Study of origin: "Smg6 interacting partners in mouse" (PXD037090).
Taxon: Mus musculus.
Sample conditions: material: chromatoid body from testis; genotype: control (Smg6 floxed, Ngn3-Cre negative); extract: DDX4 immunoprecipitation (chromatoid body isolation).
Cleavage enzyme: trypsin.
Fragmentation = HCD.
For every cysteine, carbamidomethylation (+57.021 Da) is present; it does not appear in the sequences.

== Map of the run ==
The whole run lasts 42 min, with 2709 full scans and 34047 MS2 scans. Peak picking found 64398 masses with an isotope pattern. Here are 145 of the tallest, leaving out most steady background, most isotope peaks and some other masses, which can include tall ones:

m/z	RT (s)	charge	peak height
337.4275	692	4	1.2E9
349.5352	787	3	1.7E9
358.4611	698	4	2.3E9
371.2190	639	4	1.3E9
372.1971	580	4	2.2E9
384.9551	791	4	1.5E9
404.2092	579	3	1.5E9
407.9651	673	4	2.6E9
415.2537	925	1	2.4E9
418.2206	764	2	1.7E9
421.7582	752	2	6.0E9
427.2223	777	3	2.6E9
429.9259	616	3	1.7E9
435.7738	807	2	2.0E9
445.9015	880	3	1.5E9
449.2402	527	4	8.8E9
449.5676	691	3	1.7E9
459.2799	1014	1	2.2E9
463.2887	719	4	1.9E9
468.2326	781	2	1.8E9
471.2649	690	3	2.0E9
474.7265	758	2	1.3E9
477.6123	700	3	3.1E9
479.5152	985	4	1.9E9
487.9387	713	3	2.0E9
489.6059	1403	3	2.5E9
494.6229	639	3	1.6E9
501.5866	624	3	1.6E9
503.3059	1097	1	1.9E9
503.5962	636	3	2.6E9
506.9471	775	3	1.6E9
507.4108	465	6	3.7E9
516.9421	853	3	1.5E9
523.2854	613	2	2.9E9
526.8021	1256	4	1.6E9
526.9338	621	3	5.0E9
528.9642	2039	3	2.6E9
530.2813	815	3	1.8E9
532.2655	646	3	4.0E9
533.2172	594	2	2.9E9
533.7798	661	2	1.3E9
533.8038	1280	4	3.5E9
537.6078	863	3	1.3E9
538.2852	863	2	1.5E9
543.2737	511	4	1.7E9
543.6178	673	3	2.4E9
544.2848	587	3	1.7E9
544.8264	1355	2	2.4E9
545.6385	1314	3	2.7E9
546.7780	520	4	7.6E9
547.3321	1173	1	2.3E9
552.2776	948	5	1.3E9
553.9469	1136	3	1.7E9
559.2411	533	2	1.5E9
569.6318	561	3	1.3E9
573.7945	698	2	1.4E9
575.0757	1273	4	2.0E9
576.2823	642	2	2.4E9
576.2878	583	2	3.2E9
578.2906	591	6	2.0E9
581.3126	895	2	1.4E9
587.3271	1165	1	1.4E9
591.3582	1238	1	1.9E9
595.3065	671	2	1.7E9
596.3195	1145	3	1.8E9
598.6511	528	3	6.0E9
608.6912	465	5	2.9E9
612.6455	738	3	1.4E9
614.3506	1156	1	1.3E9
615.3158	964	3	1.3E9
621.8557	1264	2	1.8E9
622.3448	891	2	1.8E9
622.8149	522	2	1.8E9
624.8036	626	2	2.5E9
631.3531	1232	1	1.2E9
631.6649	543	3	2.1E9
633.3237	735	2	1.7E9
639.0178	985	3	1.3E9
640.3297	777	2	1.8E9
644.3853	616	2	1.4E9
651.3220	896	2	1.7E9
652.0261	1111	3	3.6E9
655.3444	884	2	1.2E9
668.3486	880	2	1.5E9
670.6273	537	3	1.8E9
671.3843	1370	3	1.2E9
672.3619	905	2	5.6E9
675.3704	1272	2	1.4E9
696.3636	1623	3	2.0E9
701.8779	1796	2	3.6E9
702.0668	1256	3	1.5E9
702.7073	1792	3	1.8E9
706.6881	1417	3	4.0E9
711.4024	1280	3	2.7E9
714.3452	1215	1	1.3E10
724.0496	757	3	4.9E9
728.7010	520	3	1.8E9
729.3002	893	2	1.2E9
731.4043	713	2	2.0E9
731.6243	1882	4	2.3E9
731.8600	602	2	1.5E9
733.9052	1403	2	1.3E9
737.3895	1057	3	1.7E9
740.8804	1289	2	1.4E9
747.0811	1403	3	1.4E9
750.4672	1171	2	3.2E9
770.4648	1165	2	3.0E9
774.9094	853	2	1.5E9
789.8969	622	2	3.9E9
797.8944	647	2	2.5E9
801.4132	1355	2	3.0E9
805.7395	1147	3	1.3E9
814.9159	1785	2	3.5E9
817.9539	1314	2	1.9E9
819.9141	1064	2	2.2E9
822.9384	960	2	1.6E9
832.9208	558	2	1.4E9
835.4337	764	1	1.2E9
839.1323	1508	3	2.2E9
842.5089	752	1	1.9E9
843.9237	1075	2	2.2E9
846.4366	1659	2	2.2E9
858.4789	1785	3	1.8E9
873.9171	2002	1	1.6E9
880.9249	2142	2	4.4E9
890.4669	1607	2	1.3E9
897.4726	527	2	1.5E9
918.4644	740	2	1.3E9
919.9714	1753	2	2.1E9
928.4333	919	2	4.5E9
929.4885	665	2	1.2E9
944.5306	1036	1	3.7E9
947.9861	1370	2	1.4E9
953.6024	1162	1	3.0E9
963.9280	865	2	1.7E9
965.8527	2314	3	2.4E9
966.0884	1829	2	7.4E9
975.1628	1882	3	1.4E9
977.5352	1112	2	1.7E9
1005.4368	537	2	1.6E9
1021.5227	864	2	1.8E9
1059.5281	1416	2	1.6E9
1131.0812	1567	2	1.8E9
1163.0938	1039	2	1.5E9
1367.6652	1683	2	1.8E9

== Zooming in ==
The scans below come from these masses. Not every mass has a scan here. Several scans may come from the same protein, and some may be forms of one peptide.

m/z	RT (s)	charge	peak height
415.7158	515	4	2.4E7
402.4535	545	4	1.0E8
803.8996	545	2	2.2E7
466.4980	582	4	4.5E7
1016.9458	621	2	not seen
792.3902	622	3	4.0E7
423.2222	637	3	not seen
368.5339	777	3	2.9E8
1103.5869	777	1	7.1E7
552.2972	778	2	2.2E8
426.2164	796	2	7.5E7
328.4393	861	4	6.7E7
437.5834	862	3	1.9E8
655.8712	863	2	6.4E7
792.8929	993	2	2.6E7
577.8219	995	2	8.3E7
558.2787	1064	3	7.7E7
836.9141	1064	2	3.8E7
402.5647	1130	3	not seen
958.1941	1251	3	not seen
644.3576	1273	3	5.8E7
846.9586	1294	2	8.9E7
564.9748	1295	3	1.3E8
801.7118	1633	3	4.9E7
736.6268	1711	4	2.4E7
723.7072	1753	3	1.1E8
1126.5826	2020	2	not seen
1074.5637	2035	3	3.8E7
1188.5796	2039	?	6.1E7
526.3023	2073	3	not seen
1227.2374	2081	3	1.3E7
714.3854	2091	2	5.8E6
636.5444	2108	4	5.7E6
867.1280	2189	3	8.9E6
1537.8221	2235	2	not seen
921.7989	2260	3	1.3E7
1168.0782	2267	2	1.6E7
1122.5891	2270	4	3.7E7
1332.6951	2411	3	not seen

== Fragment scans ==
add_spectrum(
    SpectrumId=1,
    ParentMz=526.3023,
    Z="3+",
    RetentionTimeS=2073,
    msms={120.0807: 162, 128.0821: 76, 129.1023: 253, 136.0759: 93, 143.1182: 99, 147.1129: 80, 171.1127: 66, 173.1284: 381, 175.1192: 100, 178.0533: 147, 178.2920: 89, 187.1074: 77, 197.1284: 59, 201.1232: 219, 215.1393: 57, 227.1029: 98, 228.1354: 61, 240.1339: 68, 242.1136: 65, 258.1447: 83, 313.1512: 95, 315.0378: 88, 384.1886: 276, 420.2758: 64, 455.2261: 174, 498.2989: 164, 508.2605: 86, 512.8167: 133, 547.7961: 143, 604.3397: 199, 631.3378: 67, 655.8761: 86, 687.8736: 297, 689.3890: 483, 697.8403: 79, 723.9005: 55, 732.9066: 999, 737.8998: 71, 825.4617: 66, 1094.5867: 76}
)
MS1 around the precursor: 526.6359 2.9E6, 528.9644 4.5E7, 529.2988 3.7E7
Identified fragments:
147.1129 y1 +K
1094.5867 y9
547.7961 y9^2
604.3397 y10^2 +L
689.3890 y12^2 +AV
631.3378 y5-H2O
120.0807 imm F
Hits:
1) KAAVLIFANKQDMK (prob. 30%)

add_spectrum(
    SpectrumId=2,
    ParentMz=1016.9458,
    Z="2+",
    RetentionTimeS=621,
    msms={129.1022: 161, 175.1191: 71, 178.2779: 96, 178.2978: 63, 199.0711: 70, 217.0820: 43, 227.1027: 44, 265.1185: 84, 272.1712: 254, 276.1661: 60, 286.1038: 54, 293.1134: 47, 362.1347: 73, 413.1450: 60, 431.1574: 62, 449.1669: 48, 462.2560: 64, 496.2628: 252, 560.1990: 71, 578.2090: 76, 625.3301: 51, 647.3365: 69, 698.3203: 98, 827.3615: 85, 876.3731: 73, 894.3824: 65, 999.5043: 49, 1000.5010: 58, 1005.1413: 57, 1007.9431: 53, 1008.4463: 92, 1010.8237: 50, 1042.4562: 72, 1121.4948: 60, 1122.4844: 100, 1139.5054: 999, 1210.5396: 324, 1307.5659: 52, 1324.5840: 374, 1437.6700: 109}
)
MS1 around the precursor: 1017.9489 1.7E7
Identified fragments:
175.1191 y1 +R
272.1712 y2 +P
496.2628 y4 +SH
698.3203 y6 +SD
827.3615 y7 +E
1042.4562 y9 +SQ
1139.5054 y10 +P
1210.5396 y11 +A
1324.5840 y12 +N
1437.6700 y13 +L
293.1134 b2 +EY
894.3824 b8
1121.4948 y10-H2O
1122.4844 y10-NH3
1307.5659 y12-NH3
362.1347 b3-H2O
449.1669 b4-H2O
578.2090 b5-H2O
876.3731 b8-H2O
265.1185 a2
1007.9431 parent-H2O^2
199.0711 internal SE-H2O
217.0820 internal SE
1008.4463 parent-H2O^2 iso1
Hits:
1) EYSSELNAPSQESDSHPR (prob. 99%)

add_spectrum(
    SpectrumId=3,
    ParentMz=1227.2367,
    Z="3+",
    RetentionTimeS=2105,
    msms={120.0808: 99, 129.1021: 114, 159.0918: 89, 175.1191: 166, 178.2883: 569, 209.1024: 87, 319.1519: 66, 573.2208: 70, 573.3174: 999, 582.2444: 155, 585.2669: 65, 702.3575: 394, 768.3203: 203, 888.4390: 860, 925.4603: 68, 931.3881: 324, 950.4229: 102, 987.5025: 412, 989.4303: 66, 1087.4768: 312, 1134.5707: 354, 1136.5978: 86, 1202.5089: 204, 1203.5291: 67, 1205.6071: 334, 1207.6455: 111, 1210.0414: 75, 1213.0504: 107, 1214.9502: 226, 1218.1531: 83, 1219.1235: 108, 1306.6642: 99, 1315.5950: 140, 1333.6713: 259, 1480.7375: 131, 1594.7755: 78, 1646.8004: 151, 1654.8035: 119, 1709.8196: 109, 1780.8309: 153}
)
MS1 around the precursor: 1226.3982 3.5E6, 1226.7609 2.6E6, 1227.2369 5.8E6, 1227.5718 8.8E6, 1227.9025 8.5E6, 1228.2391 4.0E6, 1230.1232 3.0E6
Identified fragments:
175.1191 y1 +R
573.3174 y5
702.3575 y6 +E
888.4390 y7 +W
987.5025 y8 +V
1134.5707 y9 +F
1205.6071 y10 +A
1333.6713 y11 +Q
1480.7375 y12 +F
1594.7755 y13 +N
1709.8196 y14 +D
1780.8309 y15 +A
209.1024 b2 +HA
582.2444 b6
768.3203 b7 +W
931.3881 b8 +Y
1087.4768 b10 +GV
1202.5089 b11 +D
1315.5950 b12 +I
950.4229 b17^2
319.1519 b3-H2O
120.0808 imm F
159.0918 imm W
Hits:
1) HAQGGMWYGVDINNENIADNFQAFVWEPAMVR (prob. 99%)

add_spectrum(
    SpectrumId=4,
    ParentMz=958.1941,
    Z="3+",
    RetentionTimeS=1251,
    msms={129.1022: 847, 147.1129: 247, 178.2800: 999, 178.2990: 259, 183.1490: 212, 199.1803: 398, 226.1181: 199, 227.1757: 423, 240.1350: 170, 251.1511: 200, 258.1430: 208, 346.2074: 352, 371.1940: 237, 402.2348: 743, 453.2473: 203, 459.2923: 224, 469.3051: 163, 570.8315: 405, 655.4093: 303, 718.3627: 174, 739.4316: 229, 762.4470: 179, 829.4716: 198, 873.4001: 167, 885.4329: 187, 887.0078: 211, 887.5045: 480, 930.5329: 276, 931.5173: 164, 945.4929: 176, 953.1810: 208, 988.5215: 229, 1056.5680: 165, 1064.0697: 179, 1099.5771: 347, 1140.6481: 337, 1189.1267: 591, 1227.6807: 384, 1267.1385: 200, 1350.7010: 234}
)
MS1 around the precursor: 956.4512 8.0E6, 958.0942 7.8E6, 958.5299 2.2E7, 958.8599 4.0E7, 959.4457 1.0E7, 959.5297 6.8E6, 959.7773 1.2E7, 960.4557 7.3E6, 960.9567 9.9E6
Identified fragments:
147.1129 y1 +K
346.2074 y3 +AQ
459.2923 y4 +I
655.4093 y6 +PV
739.4316 y13^2
887.5045 y16^2 +PQA
1267.1385 y22^2
227.1757 b2 +LI
469.3051 b4 +LE
1099.5771 b9
129.1022 y1-H2O
258.1430 y2-NH3
1064.0697 y19-H2O^2
199.1803 a2
371.1940 internal LEQ
Hits:
1) LILEQMQKDPQALSEHLKN[Deamidated]PVIAQK (prob. 45%)
2) LILEQMQKDPQ[Deamidated]ALSEHLKNPVIAQK (prob. 20%)
3) LILEQMQKDPQALSEHLKNPVIAQK as its M+1 isotope (prob. 15%)

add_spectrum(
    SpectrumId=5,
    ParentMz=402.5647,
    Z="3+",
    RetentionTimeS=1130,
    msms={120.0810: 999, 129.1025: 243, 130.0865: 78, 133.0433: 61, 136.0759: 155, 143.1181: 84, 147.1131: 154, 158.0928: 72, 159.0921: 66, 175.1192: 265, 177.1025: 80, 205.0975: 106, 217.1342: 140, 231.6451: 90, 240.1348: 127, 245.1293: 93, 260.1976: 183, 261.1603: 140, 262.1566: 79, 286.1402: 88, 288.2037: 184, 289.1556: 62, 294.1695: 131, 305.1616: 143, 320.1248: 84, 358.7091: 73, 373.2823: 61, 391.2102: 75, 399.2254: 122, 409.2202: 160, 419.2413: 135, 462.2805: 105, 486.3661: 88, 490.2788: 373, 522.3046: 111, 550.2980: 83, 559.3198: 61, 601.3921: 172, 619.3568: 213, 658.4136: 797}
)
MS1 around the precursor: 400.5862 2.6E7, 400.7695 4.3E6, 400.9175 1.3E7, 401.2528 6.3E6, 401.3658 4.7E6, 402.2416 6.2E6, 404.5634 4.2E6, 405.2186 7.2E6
Identified fragments:
147.1131 y1 +K
129.1025 y1-H2O
130.0865 y1-NH3
409.2202 y7-H2O^2
120.0810 imm F
Hits:
1) KLELFDLAEK (prob. 30%)
Probably mixed in: FGDLILK/2 at m/z 403.24, with b2 205.0975, y2 260.1976, b3 320.1248, y3 373.2823, y4 486.3661, y5 601.3921, y6 658.4136

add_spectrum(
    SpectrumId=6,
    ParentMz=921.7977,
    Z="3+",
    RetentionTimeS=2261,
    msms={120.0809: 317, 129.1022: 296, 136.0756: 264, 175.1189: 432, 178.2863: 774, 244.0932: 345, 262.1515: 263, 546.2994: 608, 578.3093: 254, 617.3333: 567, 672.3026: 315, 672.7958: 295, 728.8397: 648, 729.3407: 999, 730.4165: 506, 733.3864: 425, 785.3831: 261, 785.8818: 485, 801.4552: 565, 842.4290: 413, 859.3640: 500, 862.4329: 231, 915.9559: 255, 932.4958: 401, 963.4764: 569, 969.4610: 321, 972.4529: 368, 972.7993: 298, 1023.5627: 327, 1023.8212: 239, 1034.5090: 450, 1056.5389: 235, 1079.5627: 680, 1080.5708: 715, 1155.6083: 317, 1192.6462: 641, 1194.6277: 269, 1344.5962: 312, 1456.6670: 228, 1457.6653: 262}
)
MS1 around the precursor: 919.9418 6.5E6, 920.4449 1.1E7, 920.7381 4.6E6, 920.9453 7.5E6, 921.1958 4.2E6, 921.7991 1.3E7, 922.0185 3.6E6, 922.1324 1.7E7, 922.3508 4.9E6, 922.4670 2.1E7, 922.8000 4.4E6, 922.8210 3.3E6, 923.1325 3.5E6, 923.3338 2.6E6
Identified fragments:
175.1189 y1 +R
733.3864 y6
862.4329 y7 +E
963.4764 y8 +T
1034.5090 y9 +A
1056.5389 b10
1155.6083 b11 +V
Hits:
1) LGVADIIDCVVLASSSEATETSQELR (prob. 90%)

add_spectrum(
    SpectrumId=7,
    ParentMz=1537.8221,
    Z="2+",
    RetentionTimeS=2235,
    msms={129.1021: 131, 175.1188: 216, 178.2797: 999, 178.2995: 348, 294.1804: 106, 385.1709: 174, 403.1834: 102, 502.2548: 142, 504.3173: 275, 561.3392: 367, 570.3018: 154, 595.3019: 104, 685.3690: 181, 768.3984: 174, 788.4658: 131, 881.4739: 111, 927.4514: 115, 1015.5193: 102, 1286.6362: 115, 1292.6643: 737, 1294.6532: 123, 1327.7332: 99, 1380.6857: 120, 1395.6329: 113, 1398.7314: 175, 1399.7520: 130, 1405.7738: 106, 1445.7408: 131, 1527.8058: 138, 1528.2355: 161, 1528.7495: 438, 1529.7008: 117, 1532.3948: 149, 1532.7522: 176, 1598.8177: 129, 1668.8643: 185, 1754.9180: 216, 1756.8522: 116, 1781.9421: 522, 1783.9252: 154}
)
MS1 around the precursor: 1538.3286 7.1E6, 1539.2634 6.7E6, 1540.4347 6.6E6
Identified fragments:
294.1804 y2 +FK
504.3173 y4 +PL
561.3392 y5 +G
788.4658 y7 +NL
1292.6643 y11
768.3984 b7
881.4739 b8 +I
1668.8643 b15
1781.9421 b16 +I
129.1021 y1-H2O
Hits:
1) LAPSRQDIFQEQLAAIPEFMNLGPLFK as its M+1 isotope (prob. 90%)

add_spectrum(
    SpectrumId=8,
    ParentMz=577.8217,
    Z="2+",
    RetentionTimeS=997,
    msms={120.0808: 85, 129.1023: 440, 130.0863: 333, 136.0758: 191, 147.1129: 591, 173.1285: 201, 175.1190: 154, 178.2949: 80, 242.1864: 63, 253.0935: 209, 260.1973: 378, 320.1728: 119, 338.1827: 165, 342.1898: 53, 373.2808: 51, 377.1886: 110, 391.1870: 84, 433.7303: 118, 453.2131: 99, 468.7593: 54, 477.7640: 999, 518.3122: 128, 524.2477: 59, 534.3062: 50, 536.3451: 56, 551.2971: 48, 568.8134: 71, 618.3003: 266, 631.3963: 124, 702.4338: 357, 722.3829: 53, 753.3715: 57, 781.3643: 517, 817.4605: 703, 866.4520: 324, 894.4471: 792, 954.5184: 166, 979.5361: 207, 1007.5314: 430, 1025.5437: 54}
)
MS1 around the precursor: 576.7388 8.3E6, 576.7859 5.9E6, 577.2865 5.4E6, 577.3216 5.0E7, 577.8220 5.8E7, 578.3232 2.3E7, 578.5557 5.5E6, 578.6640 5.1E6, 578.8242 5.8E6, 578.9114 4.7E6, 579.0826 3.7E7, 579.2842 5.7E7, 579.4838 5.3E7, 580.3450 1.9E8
Identified fragments:
175.1190 y1 +R
518.3122 y4 +MIV
631.3963 y5 +I
702.4338 y6 +A
817.4605 y7 +D
954.5184 y8 +H
477.7640 y8^2
534.3062 y9^2 +L
338.1827 b3 +SLH
453.2131 b4 +D
524.2477 b5 +A
468.7593 y8-H2O^2
320.1728 b3-H2O
173.1285 a2
568.8134 parent-H2O^2
Hits:
1) SLHDAIMIVR (prob. 99%)

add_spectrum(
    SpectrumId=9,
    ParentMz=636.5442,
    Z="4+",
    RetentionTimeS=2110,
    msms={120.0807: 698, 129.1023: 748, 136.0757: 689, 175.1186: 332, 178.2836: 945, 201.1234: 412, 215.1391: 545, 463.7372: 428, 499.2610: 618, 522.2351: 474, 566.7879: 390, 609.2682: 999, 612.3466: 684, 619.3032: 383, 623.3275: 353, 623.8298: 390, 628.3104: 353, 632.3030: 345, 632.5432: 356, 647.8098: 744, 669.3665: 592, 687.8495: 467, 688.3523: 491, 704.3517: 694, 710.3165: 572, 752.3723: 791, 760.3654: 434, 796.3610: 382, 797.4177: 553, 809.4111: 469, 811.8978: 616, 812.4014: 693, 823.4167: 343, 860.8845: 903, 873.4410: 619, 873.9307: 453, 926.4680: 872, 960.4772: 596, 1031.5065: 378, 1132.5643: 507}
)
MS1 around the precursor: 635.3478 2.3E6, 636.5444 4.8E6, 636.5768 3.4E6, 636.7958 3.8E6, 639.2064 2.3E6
Identified fragments: no ion series assigned
Hits: unidentified
Several fragments fit a peptide of similar m/z: VRDQLGQELEELTASLFEEAHK/4 at m/z 636.33, with b4 499.2610, b5 612.3466, b6 669.3665, y6 760.3654, y7 873.4410, b8 926.4680, y8 960.4772, y10 1132.5643

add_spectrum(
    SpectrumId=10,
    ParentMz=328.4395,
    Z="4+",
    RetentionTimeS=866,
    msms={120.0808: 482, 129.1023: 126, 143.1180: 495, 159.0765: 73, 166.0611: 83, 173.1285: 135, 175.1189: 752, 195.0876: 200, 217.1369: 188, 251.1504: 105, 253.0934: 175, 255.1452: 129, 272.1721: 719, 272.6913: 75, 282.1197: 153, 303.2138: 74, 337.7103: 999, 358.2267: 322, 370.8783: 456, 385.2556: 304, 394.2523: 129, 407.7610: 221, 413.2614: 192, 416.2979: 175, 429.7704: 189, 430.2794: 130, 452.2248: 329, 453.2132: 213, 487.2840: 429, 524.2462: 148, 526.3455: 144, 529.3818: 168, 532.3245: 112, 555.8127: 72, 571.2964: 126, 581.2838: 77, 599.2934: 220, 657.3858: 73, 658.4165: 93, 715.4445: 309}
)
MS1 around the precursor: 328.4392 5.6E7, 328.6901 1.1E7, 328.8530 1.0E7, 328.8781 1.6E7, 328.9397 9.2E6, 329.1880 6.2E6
Relative to scan 8, this peptide measures about 156.10 Da heavier. Recurring here: scan 8's b4, b5 and y1. Shifted by that mass, divided by the ion's charge: that scan's y8^2 to 555.8127 (y9^2 here).
Identified fragments:
175.1189 y1 +R
337.7103 y5^2
394.2523 y6^2 +I
429.7704 y7^2 +A
487.2840 y8^2 +D
555.8127 y9^2 +H
370.8783 y9^3
453.2132 b4
524.2462 b5 +A
413.2614 y3-NH3
526.3455 y4-NH3
657.3858 y5-NH3
173.1285 a2
251.1504 internal LH
253.0934 internal HD
Hits:
1) SLHDAIMIVRR (prob. 99%)

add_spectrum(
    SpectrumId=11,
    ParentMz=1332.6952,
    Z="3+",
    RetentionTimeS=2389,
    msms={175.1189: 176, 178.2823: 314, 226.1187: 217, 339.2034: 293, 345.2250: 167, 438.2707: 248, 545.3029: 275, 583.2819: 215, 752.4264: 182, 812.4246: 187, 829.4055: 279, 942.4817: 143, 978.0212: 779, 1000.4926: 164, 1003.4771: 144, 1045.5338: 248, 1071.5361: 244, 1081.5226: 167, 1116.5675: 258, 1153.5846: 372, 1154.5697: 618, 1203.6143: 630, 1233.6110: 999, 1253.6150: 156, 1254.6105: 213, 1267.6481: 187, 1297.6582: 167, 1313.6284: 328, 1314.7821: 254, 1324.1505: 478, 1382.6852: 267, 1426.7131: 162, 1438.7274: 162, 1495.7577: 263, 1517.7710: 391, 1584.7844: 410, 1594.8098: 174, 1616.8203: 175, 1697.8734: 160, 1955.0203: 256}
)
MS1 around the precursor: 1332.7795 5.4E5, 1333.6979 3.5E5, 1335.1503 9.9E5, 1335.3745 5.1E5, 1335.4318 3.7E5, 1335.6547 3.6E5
Identified fragments: no ion series assigned
Hits: no peptide assigned

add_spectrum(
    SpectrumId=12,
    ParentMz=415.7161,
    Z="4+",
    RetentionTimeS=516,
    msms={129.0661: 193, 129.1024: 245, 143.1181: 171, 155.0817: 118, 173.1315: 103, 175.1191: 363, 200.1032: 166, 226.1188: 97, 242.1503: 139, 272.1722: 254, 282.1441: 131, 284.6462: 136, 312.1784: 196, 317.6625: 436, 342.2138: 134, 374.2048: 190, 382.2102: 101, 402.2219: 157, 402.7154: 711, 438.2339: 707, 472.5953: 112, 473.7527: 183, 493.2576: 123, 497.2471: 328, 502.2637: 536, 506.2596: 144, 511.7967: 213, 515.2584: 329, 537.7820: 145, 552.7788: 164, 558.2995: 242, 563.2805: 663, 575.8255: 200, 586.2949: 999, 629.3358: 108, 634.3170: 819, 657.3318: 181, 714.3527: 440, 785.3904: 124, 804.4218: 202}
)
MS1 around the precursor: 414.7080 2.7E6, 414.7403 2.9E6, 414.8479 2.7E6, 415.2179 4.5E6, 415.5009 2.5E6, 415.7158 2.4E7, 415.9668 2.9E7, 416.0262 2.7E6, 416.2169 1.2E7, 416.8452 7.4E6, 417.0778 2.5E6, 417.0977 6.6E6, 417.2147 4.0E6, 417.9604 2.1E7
Identified fragments:
175.1191 y1 +R
312.1784 y2 +H
506.2596 y4 +GH
563.2805 y5 +G
282.1441 y5^2
634.3170 y6 +A
317.6625 y6^2
374.2048 y7^2 +L
804.4218 y8 +G
402.7154 y8^2
438.2339 y9^2 +A
473.7527 y10^2 +A
502.2637 y11^2 +G
537.7820 y12^2 +A
515.2584 b5
586.2949 b6 +A
657.3318 b7 +A
714.3527 b8 +G
785.3904 b9 +A
497.2471 b5-H2O
284.6462 b6-H2O^2
558.2995 a6
629.3358 a7
129.0661 internal AG
200.1032 internal AAG
242.1503 internal AGL
Hits:
1) DRAATAAGAAGLAGGHHR (prob. 99%)

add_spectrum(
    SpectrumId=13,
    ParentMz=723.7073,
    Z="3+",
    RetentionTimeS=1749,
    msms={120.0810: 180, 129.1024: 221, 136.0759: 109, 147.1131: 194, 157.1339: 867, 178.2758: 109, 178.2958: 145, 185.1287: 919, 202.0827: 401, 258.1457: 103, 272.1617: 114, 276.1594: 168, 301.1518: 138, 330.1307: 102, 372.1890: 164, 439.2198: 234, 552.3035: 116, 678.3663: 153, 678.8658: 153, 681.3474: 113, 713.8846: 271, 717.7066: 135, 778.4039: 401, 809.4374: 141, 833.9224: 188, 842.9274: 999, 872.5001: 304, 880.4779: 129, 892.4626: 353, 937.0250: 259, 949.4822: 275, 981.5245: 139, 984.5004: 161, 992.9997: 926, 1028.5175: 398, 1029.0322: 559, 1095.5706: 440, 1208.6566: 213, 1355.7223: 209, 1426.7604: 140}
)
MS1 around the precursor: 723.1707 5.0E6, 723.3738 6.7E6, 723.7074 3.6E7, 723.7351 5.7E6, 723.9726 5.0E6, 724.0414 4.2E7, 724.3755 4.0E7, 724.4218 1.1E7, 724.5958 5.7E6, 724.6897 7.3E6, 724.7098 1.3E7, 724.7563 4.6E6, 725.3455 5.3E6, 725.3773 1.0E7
Identified fragments: no ion series assigned
Hits: no reliable match

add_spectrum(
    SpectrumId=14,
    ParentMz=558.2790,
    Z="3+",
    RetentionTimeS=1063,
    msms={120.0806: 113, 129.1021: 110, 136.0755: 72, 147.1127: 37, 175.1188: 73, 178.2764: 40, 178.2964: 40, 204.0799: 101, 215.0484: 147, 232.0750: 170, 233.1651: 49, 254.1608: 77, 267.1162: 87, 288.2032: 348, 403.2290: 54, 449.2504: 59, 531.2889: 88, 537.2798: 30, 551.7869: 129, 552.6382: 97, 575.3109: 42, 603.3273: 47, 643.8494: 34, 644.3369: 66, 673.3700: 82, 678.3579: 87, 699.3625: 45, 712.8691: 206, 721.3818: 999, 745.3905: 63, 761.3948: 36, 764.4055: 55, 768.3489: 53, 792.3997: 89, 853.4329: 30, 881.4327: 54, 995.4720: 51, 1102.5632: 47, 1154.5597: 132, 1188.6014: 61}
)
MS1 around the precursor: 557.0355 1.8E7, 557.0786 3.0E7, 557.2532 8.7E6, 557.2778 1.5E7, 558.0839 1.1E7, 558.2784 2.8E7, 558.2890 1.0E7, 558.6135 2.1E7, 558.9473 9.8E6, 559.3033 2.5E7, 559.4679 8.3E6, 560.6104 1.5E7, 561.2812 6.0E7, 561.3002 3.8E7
Identified fragments:
175.1188 y1 +R
288.2032 y2 +L
403.2290 y3 +D
531.2889 y4 +Q
678.3579 y5 +F
792.3997 y6 +N
1188.6014 y10
721.3818 y12^2 +PR
232.0750 b2 +AC
768.3489 b7
881.4327 b8 +L
995.4720 b9 +N
712.8691 y12-NH3^2
204.0799 a2
853.4329 a8
254.1608 internal PR
537.2798 internal PRPEG
120.0806 imm F
Hits:
1) ACPRPEGLNFQDLR (prob. 99%)

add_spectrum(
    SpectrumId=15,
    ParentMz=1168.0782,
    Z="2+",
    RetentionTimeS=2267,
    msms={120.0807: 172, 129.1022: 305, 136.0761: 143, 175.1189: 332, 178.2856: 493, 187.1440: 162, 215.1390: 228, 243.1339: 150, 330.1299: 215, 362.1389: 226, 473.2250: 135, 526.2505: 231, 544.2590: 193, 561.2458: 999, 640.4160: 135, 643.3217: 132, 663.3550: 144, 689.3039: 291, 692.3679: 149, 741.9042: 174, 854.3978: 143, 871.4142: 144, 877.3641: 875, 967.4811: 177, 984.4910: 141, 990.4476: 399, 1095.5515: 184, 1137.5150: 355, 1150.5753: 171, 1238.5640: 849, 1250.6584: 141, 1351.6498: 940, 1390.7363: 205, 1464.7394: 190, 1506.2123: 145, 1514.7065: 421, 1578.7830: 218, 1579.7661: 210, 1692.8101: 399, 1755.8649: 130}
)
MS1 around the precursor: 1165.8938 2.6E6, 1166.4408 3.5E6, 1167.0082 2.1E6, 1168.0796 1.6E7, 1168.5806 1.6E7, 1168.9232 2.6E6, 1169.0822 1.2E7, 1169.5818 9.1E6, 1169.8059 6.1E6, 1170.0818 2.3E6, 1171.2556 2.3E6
Identified fragments:
175.1189 y1 +R
561.2458 y4 +PCE
689.3039 y5 +Q
877.3641 y7 +GM
990.4476 y8 +L
1137.5150 y9 +F
1238.5640 y10 +T
1351.6498 y11 +I
1464.7394 y12 +I
1578.7830 y13 +N
1692.8101 y14 +N
215.1390 b2 +TL
473.2250 b4 +EE
544.2590 b5 +A
643.3217 b6 +V
871.4142 b8 +NN
984.4910 b9 +I
526.2505 b5-H2O
854.3978 b8-NH3
967.4811 b9-NH3
187.1440 a2
243.1339 internal LE
330.1299 internal EEA
120.0807 imm F
Hits:
1) TLEEAVNNIITFLGMQPCER (prob. 99%)

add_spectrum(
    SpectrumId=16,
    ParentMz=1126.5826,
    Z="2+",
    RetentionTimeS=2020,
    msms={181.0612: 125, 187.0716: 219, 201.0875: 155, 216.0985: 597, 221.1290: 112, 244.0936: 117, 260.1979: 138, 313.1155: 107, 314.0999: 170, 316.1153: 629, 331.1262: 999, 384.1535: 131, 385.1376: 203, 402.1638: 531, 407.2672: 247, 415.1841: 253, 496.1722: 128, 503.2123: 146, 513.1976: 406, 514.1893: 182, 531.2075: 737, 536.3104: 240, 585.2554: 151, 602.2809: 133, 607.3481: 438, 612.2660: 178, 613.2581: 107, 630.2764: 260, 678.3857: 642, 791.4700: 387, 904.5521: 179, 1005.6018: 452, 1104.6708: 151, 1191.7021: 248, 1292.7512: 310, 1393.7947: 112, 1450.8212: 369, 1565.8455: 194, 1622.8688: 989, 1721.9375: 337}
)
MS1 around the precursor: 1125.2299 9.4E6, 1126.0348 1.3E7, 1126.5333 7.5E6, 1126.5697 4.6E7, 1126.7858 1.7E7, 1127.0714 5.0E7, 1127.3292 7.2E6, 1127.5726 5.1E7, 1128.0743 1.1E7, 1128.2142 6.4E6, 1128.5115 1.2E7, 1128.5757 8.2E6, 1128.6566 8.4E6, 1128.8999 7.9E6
Identified fragments:
260.1979 y2 +LK
407.2672 y3 +F
536.3104 y4 +E
607.3481 y5 +A
678.3857 y6 +A
791.4700 y7 +L
904.5521 y8 +L
1005.6018 y9 +T
1104.6708 y10 +V
1191.7021 y11 +S
1292.7512 y12 +T
1393.7947 y13 +T
1450.8212 y14 +G
1565.8455 y15 +D
1622.8688 y16 +G
1721.9375 y17 +V
187.0716 internal DA
201.0875 internal AE
316.1153 internal DAE
331.1262 internal GDGT
415.1841 internal DAEV
Hits:
1) SKDAEVGDGTTSVTLLAAEFLK (prob. 99%)

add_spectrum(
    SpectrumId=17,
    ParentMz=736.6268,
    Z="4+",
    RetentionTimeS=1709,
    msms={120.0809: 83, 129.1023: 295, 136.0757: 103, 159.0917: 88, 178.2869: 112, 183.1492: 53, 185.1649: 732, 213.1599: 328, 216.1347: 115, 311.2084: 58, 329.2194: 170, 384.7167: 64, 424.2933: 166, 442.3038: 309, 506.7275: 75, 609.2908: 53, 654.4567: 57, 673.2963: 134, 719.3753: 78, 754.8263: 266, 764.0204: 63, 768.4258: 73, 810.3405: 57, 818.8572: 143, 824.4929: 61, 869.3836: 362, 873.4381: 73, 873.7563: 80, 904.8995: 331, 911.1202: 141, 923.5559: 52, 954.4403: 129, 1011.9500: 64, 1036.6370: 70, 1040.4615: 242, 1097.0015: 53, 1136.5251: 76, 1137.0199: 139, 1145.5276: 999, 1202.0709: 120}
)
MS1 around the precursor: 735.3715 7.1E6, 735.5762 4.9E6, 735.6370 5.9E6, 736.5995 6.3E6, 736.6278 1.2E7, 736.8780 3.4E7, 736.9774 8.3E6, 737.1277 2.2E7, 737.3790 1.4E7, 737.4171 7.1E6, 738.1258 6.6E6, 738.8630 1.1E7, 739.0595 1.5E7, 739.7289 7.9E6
Identified fragments:
506.7275 y8^2
673.2963 y11^2 +FAD
754.8263 y12^2 +Y
818.8572 y13^2 +Q
869.3836 y14^2 +T
904.8995 y15^2 +A
954.4403 y16^2 +V
1011.9500 y17^2 +D
1040.4615 y18^2 +G
1097.0015 y19^2 +I
1145.5276 y20^2 +P
764.0204 y20^3
1202.0709 y21^2 +L
911.1202 y24^3 +LSK
213.1599 b2 +VI
654.4567 b6
1036.6370 b10
810.3405 y13-NH3^2
1136.5251 y20-H2O^2
1137.0199 y20-NH3^2
424.2933 b8-NH3^2
185.1649 a2
216.1347 internal SK
311.2084 internal LSK-H2O
329.2194 internal LSK
442.3038 internal ILSK
120.0809 imm F
136.0757 imm Y
Hits:
1) VILSKLPIGDVATQYFADRDMFCAGR (prob. 99%)

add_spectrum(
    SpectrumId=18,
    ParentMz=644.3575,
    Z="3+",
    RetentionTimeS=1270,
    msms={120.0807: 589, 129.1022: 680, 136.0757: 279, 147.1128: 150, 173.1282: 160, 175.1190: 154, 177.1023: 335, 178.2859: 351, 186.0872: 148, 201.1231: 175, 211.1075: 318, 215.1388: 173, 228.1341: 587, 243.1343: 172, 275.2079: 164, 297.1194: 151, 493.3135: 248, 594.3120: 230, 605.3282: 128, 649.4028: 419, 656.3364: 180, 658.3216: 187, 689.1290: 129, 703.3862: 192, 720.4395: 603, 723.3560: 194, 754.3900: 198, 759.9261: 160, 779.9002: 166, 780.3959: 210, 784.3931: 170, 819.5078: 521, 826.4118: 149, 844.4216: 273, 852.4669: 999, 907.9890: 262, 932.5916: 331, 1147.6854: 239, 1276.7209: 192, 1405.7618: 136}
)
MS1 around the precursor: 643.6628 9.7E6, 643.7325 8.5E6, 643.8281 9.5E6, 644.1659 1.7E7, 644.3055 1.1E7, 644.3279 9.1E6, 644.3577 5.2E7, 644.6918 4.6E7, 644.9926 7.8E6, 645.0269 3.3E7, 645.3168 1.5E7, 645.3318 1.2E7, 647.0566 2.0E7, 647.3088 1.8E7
Identified fragments:
147.1128 y1 +K
275.2079 y2 +K
493.3135 y4 +AF
649.4028 y6 +GV
720.4395 y7 +A
819.5078 y8 +V
932.5916 y9 +L
1147.6854 y11 +SQ
1276.7209 y12 +E
1405.7618 y13 +E
703.3862 y13^2
759.9261 y14^2 +L
852.4669 y17^2 +GGA
228.1341 b2 +VQ
129.1022 y1-H2O
907.9890 y18-NH3^2
211.1075 b2-NH3
186.0872 internal QG
215.1388 internal LE-CO
243.1343 internal LE
120.0807 imm F
Hits:
1) VQGGALEESQLVAGVAFKK (prob. 99%)

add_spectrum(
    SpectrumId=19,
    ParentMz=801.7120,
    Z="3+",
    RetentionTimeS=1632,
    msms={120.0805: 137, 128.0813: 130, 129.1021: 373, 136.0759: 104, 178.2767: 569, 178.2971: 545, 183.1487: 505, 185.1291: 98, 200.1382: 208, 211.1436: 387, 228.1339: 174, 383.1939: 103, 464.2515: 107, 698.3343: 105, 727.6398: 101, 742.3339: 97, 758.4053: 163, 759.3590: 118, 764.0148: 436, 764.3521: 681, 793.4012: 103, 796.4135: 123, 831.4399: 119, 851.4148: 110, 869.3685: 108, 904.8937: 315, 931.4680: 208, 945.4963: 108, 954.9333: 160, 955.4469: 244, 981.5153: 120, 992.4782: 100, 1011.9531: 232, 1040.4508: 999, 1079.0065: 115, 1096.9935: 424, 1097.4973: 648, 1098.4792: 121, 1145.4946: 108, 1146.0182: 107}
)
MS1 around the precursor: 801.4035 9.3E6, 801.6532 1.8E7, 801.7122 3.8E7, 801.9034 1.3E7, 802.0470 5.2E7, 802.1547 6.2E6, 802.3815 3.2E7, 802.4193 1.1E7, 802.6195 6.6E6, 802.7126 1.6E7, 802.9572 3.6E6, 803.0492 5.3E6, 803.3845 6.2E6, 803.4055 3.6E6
Relative to scan 17, this peptide measures about 540.36 Da lighter. Recurring here: that scan's y14^2, y15^2, y18^2, y19^2 and y20^3.
Identified fragments:
869.3685 y14^2
904.8937 y15^2 +A
1040.4508 y18^2 +GDV
1096.9935 y19^2 +I
764.0148 y20^3 +P
211.1436 b2 +LP
183.1487 a2
383.1939 internal PIGD
120.0805 imm F
136.0759 imm Y
764.3521 y20^3 iso1
1097.4973 y19^2 iso1
Hits:
1) LPIGDVATQYFADRDMFCAGR (prob. 90%)

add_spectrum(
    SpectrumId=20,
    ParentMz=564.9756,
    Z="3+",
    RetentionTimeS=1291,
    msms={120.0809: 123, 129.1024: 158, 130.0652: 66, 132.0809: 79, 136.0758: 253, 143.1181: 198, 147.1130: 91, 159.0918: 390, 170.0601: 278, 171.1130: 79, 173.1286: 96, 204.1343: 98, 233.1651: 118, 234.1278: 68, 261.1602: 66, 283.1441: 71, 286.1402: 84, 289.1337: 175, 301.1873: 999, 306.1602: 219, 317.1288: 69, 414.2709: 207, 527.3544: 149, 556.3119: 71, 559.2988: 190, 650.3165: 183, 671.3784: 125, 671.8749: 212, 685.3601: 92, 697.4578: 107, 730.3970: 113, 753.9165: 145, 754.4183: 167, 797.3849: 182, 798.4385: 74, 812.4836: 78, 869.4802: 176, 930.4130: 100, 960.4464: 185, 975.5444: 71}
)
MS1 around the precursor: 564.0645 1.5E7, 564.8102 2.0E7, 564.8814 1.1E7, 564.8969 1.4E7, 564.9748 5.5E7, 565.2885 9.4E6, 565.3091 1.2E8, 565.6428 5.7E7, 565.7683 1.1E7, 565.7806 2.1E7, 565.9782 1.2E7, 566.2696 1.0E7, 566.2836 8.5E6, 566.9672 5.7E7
Identified fragments:
147.1130 y1 +K
204.1343 y2 +G
301.1873 y3 +P
414.2709 y4 +L
527.3544 y5 +I
697.4578 y7 +GI
812.4836 y8 +D
975.5444 y9 +Y
753.9165 y13^2
129.1024 y1-H2O
671.3784 y12-H2O^2
671.8749 y12-NH3^2
306.1602 a2
559.2988 parent-NH3^3
143.1181 internal GI-CO
171.1130 internal GI
286.1402 internal DGI
120.0809 imm F
136.0758 imm Y
159.0918 imm W
754.4183 y13^2 iso1
Hits:
1) WFQQKYDGIILPGK (prob. 99%)

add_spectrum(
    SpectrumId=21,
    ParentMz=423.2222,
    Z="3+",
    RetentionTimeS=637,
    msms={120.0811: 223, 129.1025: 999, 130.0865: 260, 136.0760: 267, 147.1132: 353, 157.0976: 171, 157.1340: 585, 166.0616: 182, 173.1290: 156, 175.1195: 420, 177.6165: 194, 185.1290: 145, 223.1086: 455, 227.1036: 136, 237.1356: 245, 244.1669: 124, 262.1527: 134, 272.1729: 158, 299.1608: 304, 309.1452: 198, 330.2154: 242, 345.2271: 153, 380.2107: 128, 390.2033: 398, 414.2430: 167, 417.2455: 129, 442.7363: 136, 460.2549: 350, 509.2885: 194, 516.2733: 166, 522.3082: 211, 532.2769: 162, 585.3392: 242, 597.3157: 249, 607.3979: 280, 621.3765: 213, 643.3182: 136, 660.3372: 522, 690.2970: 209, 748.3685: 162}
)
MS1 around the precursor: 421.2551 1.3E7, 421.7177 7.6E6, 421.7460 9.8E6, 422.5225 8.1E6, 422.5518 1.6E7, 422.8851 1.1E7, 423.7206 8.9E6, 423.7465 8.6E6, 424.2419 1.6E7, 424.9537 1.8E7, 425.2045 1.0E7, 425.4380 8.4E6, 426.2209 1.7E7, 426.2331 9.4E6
Identified fragments:
175.1195 y1 +R
345.2271 y3 +AV
460.2549 y4 +D
597.3157 y5 +H
299.1608 y5^2
442.7363 y8^2 +SSI
516.2733 y9^2 +F
390.2033 y10^3 +H
237.1356 b2 +VH
120.0811 imm F
Hits:
1) VHFSSIHDAVR (prob. 99%)

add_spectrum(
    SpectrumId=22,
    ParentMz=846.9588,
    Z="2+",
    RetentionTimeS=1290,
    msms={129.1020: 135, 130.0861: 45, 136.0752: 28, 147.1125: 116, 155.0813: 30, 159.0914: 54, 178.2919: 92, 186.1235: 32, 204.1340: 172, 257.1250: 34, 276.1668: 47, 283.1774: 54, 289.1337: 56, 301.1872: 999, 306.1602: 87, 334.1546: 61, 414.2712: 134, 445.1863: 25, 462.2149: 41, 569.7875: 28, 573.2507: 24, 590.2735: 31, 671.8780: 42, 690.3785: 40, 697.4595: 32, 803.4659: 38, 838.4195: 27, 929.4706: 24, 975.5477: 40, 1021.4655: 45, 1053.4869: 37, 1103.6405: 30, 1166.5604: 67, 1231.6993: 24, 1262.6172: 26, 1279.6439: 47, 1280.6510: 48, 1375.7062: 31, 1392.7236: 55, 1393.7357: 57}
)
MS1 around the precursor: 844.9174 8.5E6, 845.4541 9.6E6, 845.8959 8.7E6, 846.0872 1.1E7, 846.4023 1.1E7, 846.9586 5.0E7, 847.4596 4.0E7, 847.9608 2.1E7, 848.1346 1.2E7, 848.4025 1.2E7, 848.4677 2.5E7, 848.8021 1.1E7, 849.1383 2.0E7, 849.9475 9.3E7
Same neutral mass as scan 20, at another charge and at about the same time. The peaks in common include that scan's y1, y2, y3, y4, y7 and y9.
Identified fragments:
147.1125 y1 +K
204.1340 y2 +G
301.1872 y3 +P
414.2712 y4 +L
697.4595 y7 +GII
975.5477 y9 +YD
1103.6405 y10 +K
1231.6993 y11 +Q
334.1546 b2 +WF
462.2149 b3 +Q
590.2735 b4 +Q
1053.4869 b8
1166.5604 b9 +I
1279.6439 b10 +I
1392.7236 b11 +L
129.1020 y1-H2O
130.0861 y1-NH3
186.1235 y2-H2O
283.1774 y3-H2O
671.8780 y12-NH3^2
445.1863 b3-NH3
573.2507 b4-NH3
1262.6172 b10-NH3
1375.7062 b11-NH3
306.1602 a2
155.0813 internal PG
257.1250 internal QQ
136.0752 imm Y
159.0914 imm W
1280.6510 b10 iso1
1393.7357 b11 iso1
Hits:
1) WFQQKYDGIILPGK (prob. 99%)

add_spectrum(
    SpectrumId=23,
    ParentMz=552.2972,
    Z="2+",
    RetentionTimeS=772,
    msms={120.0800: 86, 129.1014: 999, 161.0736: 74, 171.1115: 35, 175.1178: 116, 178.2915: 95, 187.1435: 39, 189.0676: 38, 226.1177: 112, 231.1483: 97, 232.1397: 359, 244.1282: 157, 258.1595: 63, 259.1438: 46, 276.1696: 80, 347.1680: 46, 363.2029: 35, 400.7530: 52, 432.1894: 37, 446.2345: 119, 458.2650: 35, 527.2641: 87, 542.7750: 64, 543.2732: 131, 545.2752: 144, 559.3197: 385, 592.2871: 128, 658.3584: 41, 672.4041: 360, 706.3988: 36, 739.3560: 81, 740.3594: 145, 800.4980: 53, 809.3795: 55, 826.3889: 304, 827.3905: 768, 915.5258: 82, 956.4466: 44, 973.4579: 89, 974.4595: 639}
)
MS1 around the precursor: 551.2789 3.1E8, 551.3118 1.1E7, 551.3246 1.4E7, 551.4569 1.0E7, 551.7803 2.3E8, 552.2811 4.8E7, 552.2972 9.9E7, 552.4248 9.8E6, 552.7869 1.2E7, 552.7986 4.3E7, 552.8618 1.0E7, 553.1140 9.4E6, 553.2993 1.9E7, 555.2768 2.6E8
Identified fragments:
175.1178 y1 +R
232.1397 y2 +G
347.1680 y3 +D
446.2345 y4 +V
559.3197 y5 +I
672.4041 y6 +L
800.4980 y7 +K
400.7530 y7^2
915.5258 y8 +D
458.2650 y8^2
189.0676 b2 +GM
432.1894 b4 +DK
545.2752 b5 +L
658.3584 b6 +I
527.2641 b5-H2O
161.0736 a2
Hits:
1) GMDKLIVDGR (prob. 99%)
Probably mixed in: KFSFGTCVR/2 at m/z 551.28, with b2 276.1696, b3 363.2029, y5 592.2871, y6 739.3560, y7 826.3889, y8 973.4579

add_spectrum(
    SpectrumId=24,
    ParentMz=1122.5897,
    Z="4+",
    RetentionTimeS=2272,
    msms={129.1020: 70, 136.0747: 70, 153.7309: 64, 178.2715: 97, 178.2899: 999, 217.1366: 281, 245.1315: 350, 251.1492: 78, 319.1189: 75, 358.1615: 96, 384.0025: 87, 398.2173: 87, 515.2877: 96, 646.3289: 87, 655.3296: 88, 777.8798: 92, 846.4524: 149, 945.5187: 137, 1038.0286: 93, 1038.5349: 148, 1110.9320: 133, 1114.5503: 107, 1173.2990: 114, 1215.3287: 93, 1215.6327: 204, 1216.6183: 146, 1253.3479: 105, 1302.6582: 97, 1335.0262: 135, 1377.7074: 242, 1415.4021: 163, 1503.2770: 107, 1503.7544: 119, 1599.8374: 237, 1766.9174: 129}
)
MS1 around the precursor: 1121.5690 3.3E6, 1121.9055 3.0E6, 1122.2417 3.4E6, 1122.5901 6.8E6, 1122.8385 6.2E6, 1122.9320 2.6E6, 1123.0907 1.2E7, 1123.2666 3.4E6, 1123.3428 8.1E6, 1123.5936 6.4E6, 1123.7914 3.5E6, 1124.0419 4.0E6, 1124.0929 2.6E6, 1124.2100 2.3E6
Identified fragments: no ion series assigned
Hits: none found

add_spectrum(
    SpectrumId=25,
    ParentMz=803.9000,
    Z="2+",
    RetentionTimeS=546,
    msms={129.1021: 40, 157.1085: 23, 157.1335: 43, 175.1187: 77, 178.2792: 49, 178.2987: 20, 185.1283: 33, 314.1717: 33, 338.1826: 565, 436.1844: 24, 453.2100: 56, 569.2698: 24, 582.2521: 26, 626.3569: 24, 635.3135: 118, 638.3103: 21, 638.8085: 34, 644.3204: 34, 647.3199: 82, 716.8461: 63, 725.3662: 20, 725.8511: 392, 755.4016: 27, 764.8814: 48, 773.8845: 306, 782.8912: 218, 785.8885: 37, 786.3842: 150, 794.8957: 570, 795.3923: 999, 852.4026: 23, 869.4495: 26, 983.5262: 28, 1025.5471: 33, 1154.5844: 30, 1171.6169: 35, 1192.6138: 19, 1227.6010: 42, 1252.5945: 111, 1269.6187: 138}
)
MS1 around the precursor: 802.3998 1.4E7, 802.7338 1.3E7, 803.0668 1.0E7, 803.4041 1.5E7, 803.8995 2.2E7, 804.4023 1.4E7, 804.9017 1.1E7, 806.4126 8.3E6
Identified fragments:
175.1187 y1 +R
338.1826 y2 +Y
453.2100 y3 +D
582.2521 y4 +E
852.4026 y6 +NR
569.2698 y8^2 +RE
647.3199 y10^2 +VG
185.1283 b2 +AI
314.1717 b3 +E
626.3569 b6 +VGR
755.4016 b7 +E
869.4495 b8 +N
1025.5471 b9 +R
1154.5844 b10 +E
1269.6187 b11 +D
635.3135 b11^2
716.8461 b12^2 +Y
157.1085 y1-H2O
436.1844 y3-NH3
638.3103 y10-H2O^2
638.8085 y10-NH3^2
1252.5945 b11-NH3
157.1335 a2
794.8957 parent-H2O^2
795.3923 parent-NH3^2
Hits:
1) AIEVGRENREDYR (prob. 99%)

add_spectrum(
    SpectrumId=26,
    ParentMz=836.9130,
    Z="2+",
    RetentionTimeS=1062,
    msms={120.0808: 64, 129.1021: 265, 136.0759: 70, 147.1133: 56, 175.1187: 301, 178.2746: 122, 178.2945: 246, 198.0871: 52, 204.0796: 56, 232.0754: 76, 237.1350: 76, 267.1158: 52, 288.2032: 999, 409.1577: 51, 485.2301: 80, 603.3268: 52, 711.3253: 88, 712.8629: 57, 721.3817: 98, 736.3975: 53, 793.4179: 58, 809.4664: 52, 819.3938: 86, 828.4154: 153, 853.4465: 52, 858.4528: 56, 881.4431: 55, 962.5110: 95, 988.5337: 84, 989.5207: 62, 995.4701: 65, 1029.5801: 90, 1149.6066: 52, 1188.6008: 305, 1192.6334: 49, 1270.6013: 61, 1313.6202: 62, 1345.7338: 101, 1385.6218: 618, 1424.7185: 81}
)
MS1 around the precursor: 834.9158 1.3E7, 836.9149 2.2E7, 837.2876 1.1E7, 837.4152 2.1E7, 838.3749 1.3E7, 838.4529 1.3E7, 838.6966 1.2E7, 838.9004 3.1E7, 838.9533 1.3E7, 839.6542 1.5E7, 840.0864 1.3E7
The same neutral mass as scan 14, in a different charge state and at about the same time. Shared peaks include scan 14's b2, b9, y1, y2, y10 and y12^2.
Identified fragments:
175.1187 y1 +R
288.2032 y2 +L
962.5110 y8
1188.6008 y10 +PE
721.3817 y12^2 +PR
232.0754 b2 +AC
485.2301 b4 +PR
711.3253 b6 +PE
995.4701 b9 +GLN
1270.6013 b11 +FQ
1385.6218 b12 +D
1424.7185 y12-NH3
712.8629 y12-NH3^2
204.0796 a2
120.0808 imm F
Hits:
1) ACPRPEGLNFQDLR (prob. 99%)

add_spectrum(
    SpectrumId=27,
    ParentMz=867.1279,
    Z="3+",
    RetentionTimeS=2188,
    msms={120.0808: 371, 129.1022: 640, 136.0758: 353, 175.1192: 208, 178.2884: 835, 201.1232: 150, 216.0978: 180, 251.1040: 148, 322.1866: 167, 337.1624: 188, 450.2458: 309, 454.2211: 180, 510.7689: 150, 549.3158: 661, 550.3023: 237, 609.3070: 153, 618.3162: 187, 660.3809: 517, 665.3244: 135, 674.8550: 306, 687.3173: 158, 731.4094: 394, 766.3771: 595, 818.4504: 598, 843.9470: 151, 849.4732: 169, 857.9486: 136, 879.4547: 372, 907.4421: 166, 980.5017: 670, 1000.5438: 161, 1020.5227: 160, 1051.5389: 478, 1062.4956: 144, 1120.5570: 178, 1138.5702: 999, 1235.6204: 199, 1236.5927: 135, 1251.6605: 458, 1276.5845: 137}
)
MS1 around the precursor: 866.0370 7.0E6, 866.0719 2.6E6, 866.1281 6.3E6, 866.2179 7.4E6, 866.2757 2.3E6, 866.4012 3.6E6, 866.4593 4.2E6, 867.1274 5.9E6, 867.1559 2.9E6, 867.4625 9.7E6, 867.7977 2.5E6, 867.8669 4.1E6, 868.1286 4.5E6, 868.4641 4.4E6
Identified fragments:
175.1192 y1 +R
322.1866 y2 +F
550.3023 y4 +EV
665.3244 y5 +D
766.3771 y6 +T
879.4547 y7 +L
980.5017 y8 +T
1051.5389 y9 +A
1138.5702 y10 +S
1251.6605 y11 +L
337.1624 b3 +AQH
450.2458 b4 +I
549.3158 b5 +V
907.4421 b8 +PCT
454.2211 b8^2
1020.5227 b9 +I
510.7689 b9^2
1235.6204 b11 +SQ
618.3162 b11^2
674.8550 b12^2 +L
731.4094 b13^2 +L
1120.5570 y10-H2O
609.3070 b11-H2O^2
201.1232 internal IS
216.0978 internal SQ
687.3173 internal PCTISQ
120.0808 imm F
Hits:
1) AQHIVPCTISQLLSATLTDEVFR (prob. 90%)

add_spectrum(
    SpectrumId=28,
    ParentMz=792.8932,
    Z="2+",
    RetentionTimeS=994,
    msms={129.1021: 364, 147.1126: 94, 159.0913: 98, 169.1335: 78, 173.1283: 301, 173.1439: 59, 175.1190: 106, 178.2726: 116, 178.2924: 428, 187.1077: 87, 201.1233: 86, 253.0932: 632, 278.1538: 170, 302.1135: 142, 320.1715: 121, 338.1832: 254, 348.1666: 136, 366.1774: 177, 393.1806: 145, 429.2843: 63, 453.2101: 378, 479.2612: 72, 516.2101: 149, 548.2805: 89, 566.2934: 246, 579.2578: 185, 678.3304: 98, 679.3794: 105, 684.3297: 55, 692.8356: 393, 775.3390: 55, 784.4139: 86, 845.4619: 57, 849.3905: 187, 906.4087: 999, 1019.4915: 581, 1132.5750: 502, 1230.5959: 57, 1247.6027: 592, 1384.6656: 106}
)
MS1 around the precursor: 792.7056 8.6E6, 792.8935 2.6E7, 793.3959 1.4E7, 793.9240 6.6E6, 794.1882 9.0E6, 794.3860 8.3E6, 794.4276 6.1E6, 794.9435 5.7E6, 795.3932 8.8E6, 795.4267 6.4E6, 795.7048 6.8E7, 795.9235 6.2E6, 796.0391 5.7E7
Identified fragments:
849.3905 y7
906.4087 y8 +G
1019.4915 y9 +I
1132.5750 y10 +L
1247.6027 y11 +D
1384.6656 y12 +H
692.8356 y12^2
201.1233 b2 +TV
338.1832 b3 +H
453.2101 b4 +D
566.2934 b5 +L
679.3794 b6 +I
775.3390 y6-NH3
684.3297 y12-NH3^2
320.1715 b3-H2O
548.2805 b5-H2O
173.1283 a2
253.0932 internal HD
366.1774 internal HDL
479.2612 internal HDLI
Hits:
1) TVHDLIGGLREQCS (prob. 90%)

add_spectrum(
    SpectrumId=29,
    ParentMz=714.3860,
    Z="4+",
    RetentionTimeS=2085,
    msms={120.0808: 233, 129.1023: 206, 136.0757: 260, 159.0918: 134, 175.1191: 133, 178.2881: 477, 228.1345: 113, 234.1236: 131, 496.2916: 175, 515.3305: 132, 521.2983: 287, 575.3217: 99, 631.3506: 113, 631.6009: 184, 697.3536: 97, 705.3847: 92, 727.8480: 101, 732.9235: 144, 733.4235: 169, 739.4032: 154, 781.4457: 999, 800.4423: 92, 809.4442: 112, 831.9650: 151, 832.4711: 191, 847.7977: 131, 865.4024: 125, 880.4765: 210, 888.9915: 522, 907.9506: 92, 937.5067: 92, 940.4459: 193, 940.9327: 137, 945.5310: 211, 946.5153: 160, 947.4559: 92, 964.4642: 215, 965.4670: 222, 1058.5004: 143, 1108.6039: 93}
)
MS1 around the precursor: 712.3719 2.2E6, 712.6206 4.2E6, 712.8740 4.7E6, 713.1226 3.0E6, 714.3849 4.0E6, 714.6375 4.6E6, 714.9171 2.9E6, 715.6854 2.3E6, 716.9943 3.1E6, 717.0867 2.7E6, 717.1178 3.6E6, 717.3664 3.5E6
Identified fragments:
175.1191 y1 +R
732.9235 y12^2
781.4457 y13^2 +P
521.2983 y13^3
831.9650 y14^2 +T
888.9915 y15^2 +N
945.5310 y16^2 +I
865.4024 b8
964.4642 b9 +V
880.4765 y15-NH3^2
1108.6039 y19-NH3^2
228.1345 internal IN
120.0808 imm F
733.4235 y12^2 iso1
832.4711 y14^2 iso1
965.4670 b9 iso1
Hits:
1) EPSPPIDEVINTPGVVDRFVEFLKR as its M+1 isotope (prob. 90%)

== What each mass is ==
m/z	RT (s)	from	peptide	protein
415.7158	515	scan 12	DRAATAAGAAGLAGGHHR	Gtf2e1
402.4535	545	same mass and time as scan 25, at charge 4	AIEVGRENREDYR	Stip1
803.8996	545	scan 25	AIEVGRENREDYR	Stip1
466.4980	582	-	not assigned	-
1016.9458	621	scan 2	EYSSELNAPSQESDSHPR	Rbm25
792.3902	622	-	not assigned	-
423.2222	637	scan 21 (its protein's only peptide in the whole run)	VHFSSIHDAVR	Ankrd42 (rests on one peptide)
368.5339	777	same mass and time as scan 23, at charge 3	GMDKLIVDGR	Cct7
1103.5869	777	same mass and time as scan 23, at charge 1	GMDKLIVDGR	Cct7
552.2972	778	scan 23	GMDKLIVDGR	Cct7
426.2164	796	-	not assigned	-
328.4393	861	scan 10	SLHDAIMIVRR	Cct7
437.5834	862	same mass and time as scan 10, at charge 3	SLHDAIMIVRR	Cct7
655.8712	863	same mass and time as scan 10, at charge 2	SLHDAIMIVRR	Cct7
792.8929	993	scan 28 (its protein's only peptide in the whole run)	TVHDLIGGLREQCS	Pfn3 (rests on one peptide)
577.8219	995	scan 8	SLHDAIMIVR	Cct7
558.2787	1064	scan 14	ACPRPEGLNFQDLR	Rpa2
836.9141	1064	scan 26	ACPRPEGLNFQDLR	Rpa2
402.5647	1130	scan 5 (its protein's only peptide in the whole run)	KLELFDLAEK (only a guess)	H2-D1, if the peptide is right (rests on one peptide)
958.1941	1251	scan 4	LILEQMQKDPQALSEHLKN[Deamidated]PVIAQK (modification uncertain)	Stip1
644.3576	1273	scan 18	VQGGALEESQLVAGVAFKK	Cct7
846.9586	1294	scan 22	WFQQKYDGIILPGK	Rpl11
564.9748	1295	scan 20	WFQQKYDGIILPGK	Rpl11
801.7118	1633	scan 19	LPIGDVATQYFADRDMFCAGR	Cct7
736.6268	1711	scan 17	VILSKLPIGDVATQYFADRDMFCAGR	Cct7
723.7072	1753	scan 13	not assigned	-
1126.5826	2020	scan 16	SKDAEVGDGTTSVTLLAAEFLK	a variant or close relative of Cct7
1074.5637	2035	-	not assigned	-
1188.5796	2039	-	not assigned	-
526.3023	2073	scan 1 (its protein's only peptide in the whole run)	KAAVLIFANKQDMK (only a guess)	Arl5b, if the peptide is right (rests on one peptide)
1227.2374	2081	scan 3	HAQGGMWYGVDINNENIADNFQAFVWEPAMVR	Cct7
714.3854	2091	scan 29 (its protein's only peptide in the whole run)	EPSPPIDEVINTPGVVDRFVEFLKR as its M+1 isotope	Kpna6 (rests on one peptide)
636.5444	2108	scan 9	not assigned	-
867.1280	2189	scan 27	AQHIVPCTISQLLSATLTDEVFR	Rpa2
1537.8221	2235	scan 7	LAPSRQDIFQEQLAAIPEFMNLGPLFK as its M+1 isotope	Copg2
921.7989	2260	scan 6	LGVADIIDCVVLASSSEATETSQELR	Nfatc2ip
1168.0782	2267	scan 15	TLEEAVNNIITFLGMQPCER	Copg2
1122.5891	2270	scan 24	not assigned	-
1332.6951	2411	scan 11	not assigned	-

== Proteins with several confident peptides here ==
- Scans 3, 8, 10, 16, 17, 18, 19 and 23: 8 peptides of T-complex protein 1 subunit eta (Cct7, P80313) or of its close relatives.
- Scans 4 and 25: 2 peptides of Stress-induced-phosphoprotein 1 (Stip1, Q60864). These scans cover residues 285-297 and 506-530 of its 543 residues.
- Scans 7 and 15: 2 peptides of Coatomer subunit gamma-2 (Copg2, Q9QXK3). These scans cover residues 603-629 and 793-812 of its 871 residues.
- Scans 14, 26 and 27: 2 peptides of Replication protein A 32 kDa subunit (Rpa2, Q62193). These scans cover residues 43-65 and 218-231 of its 270 residues.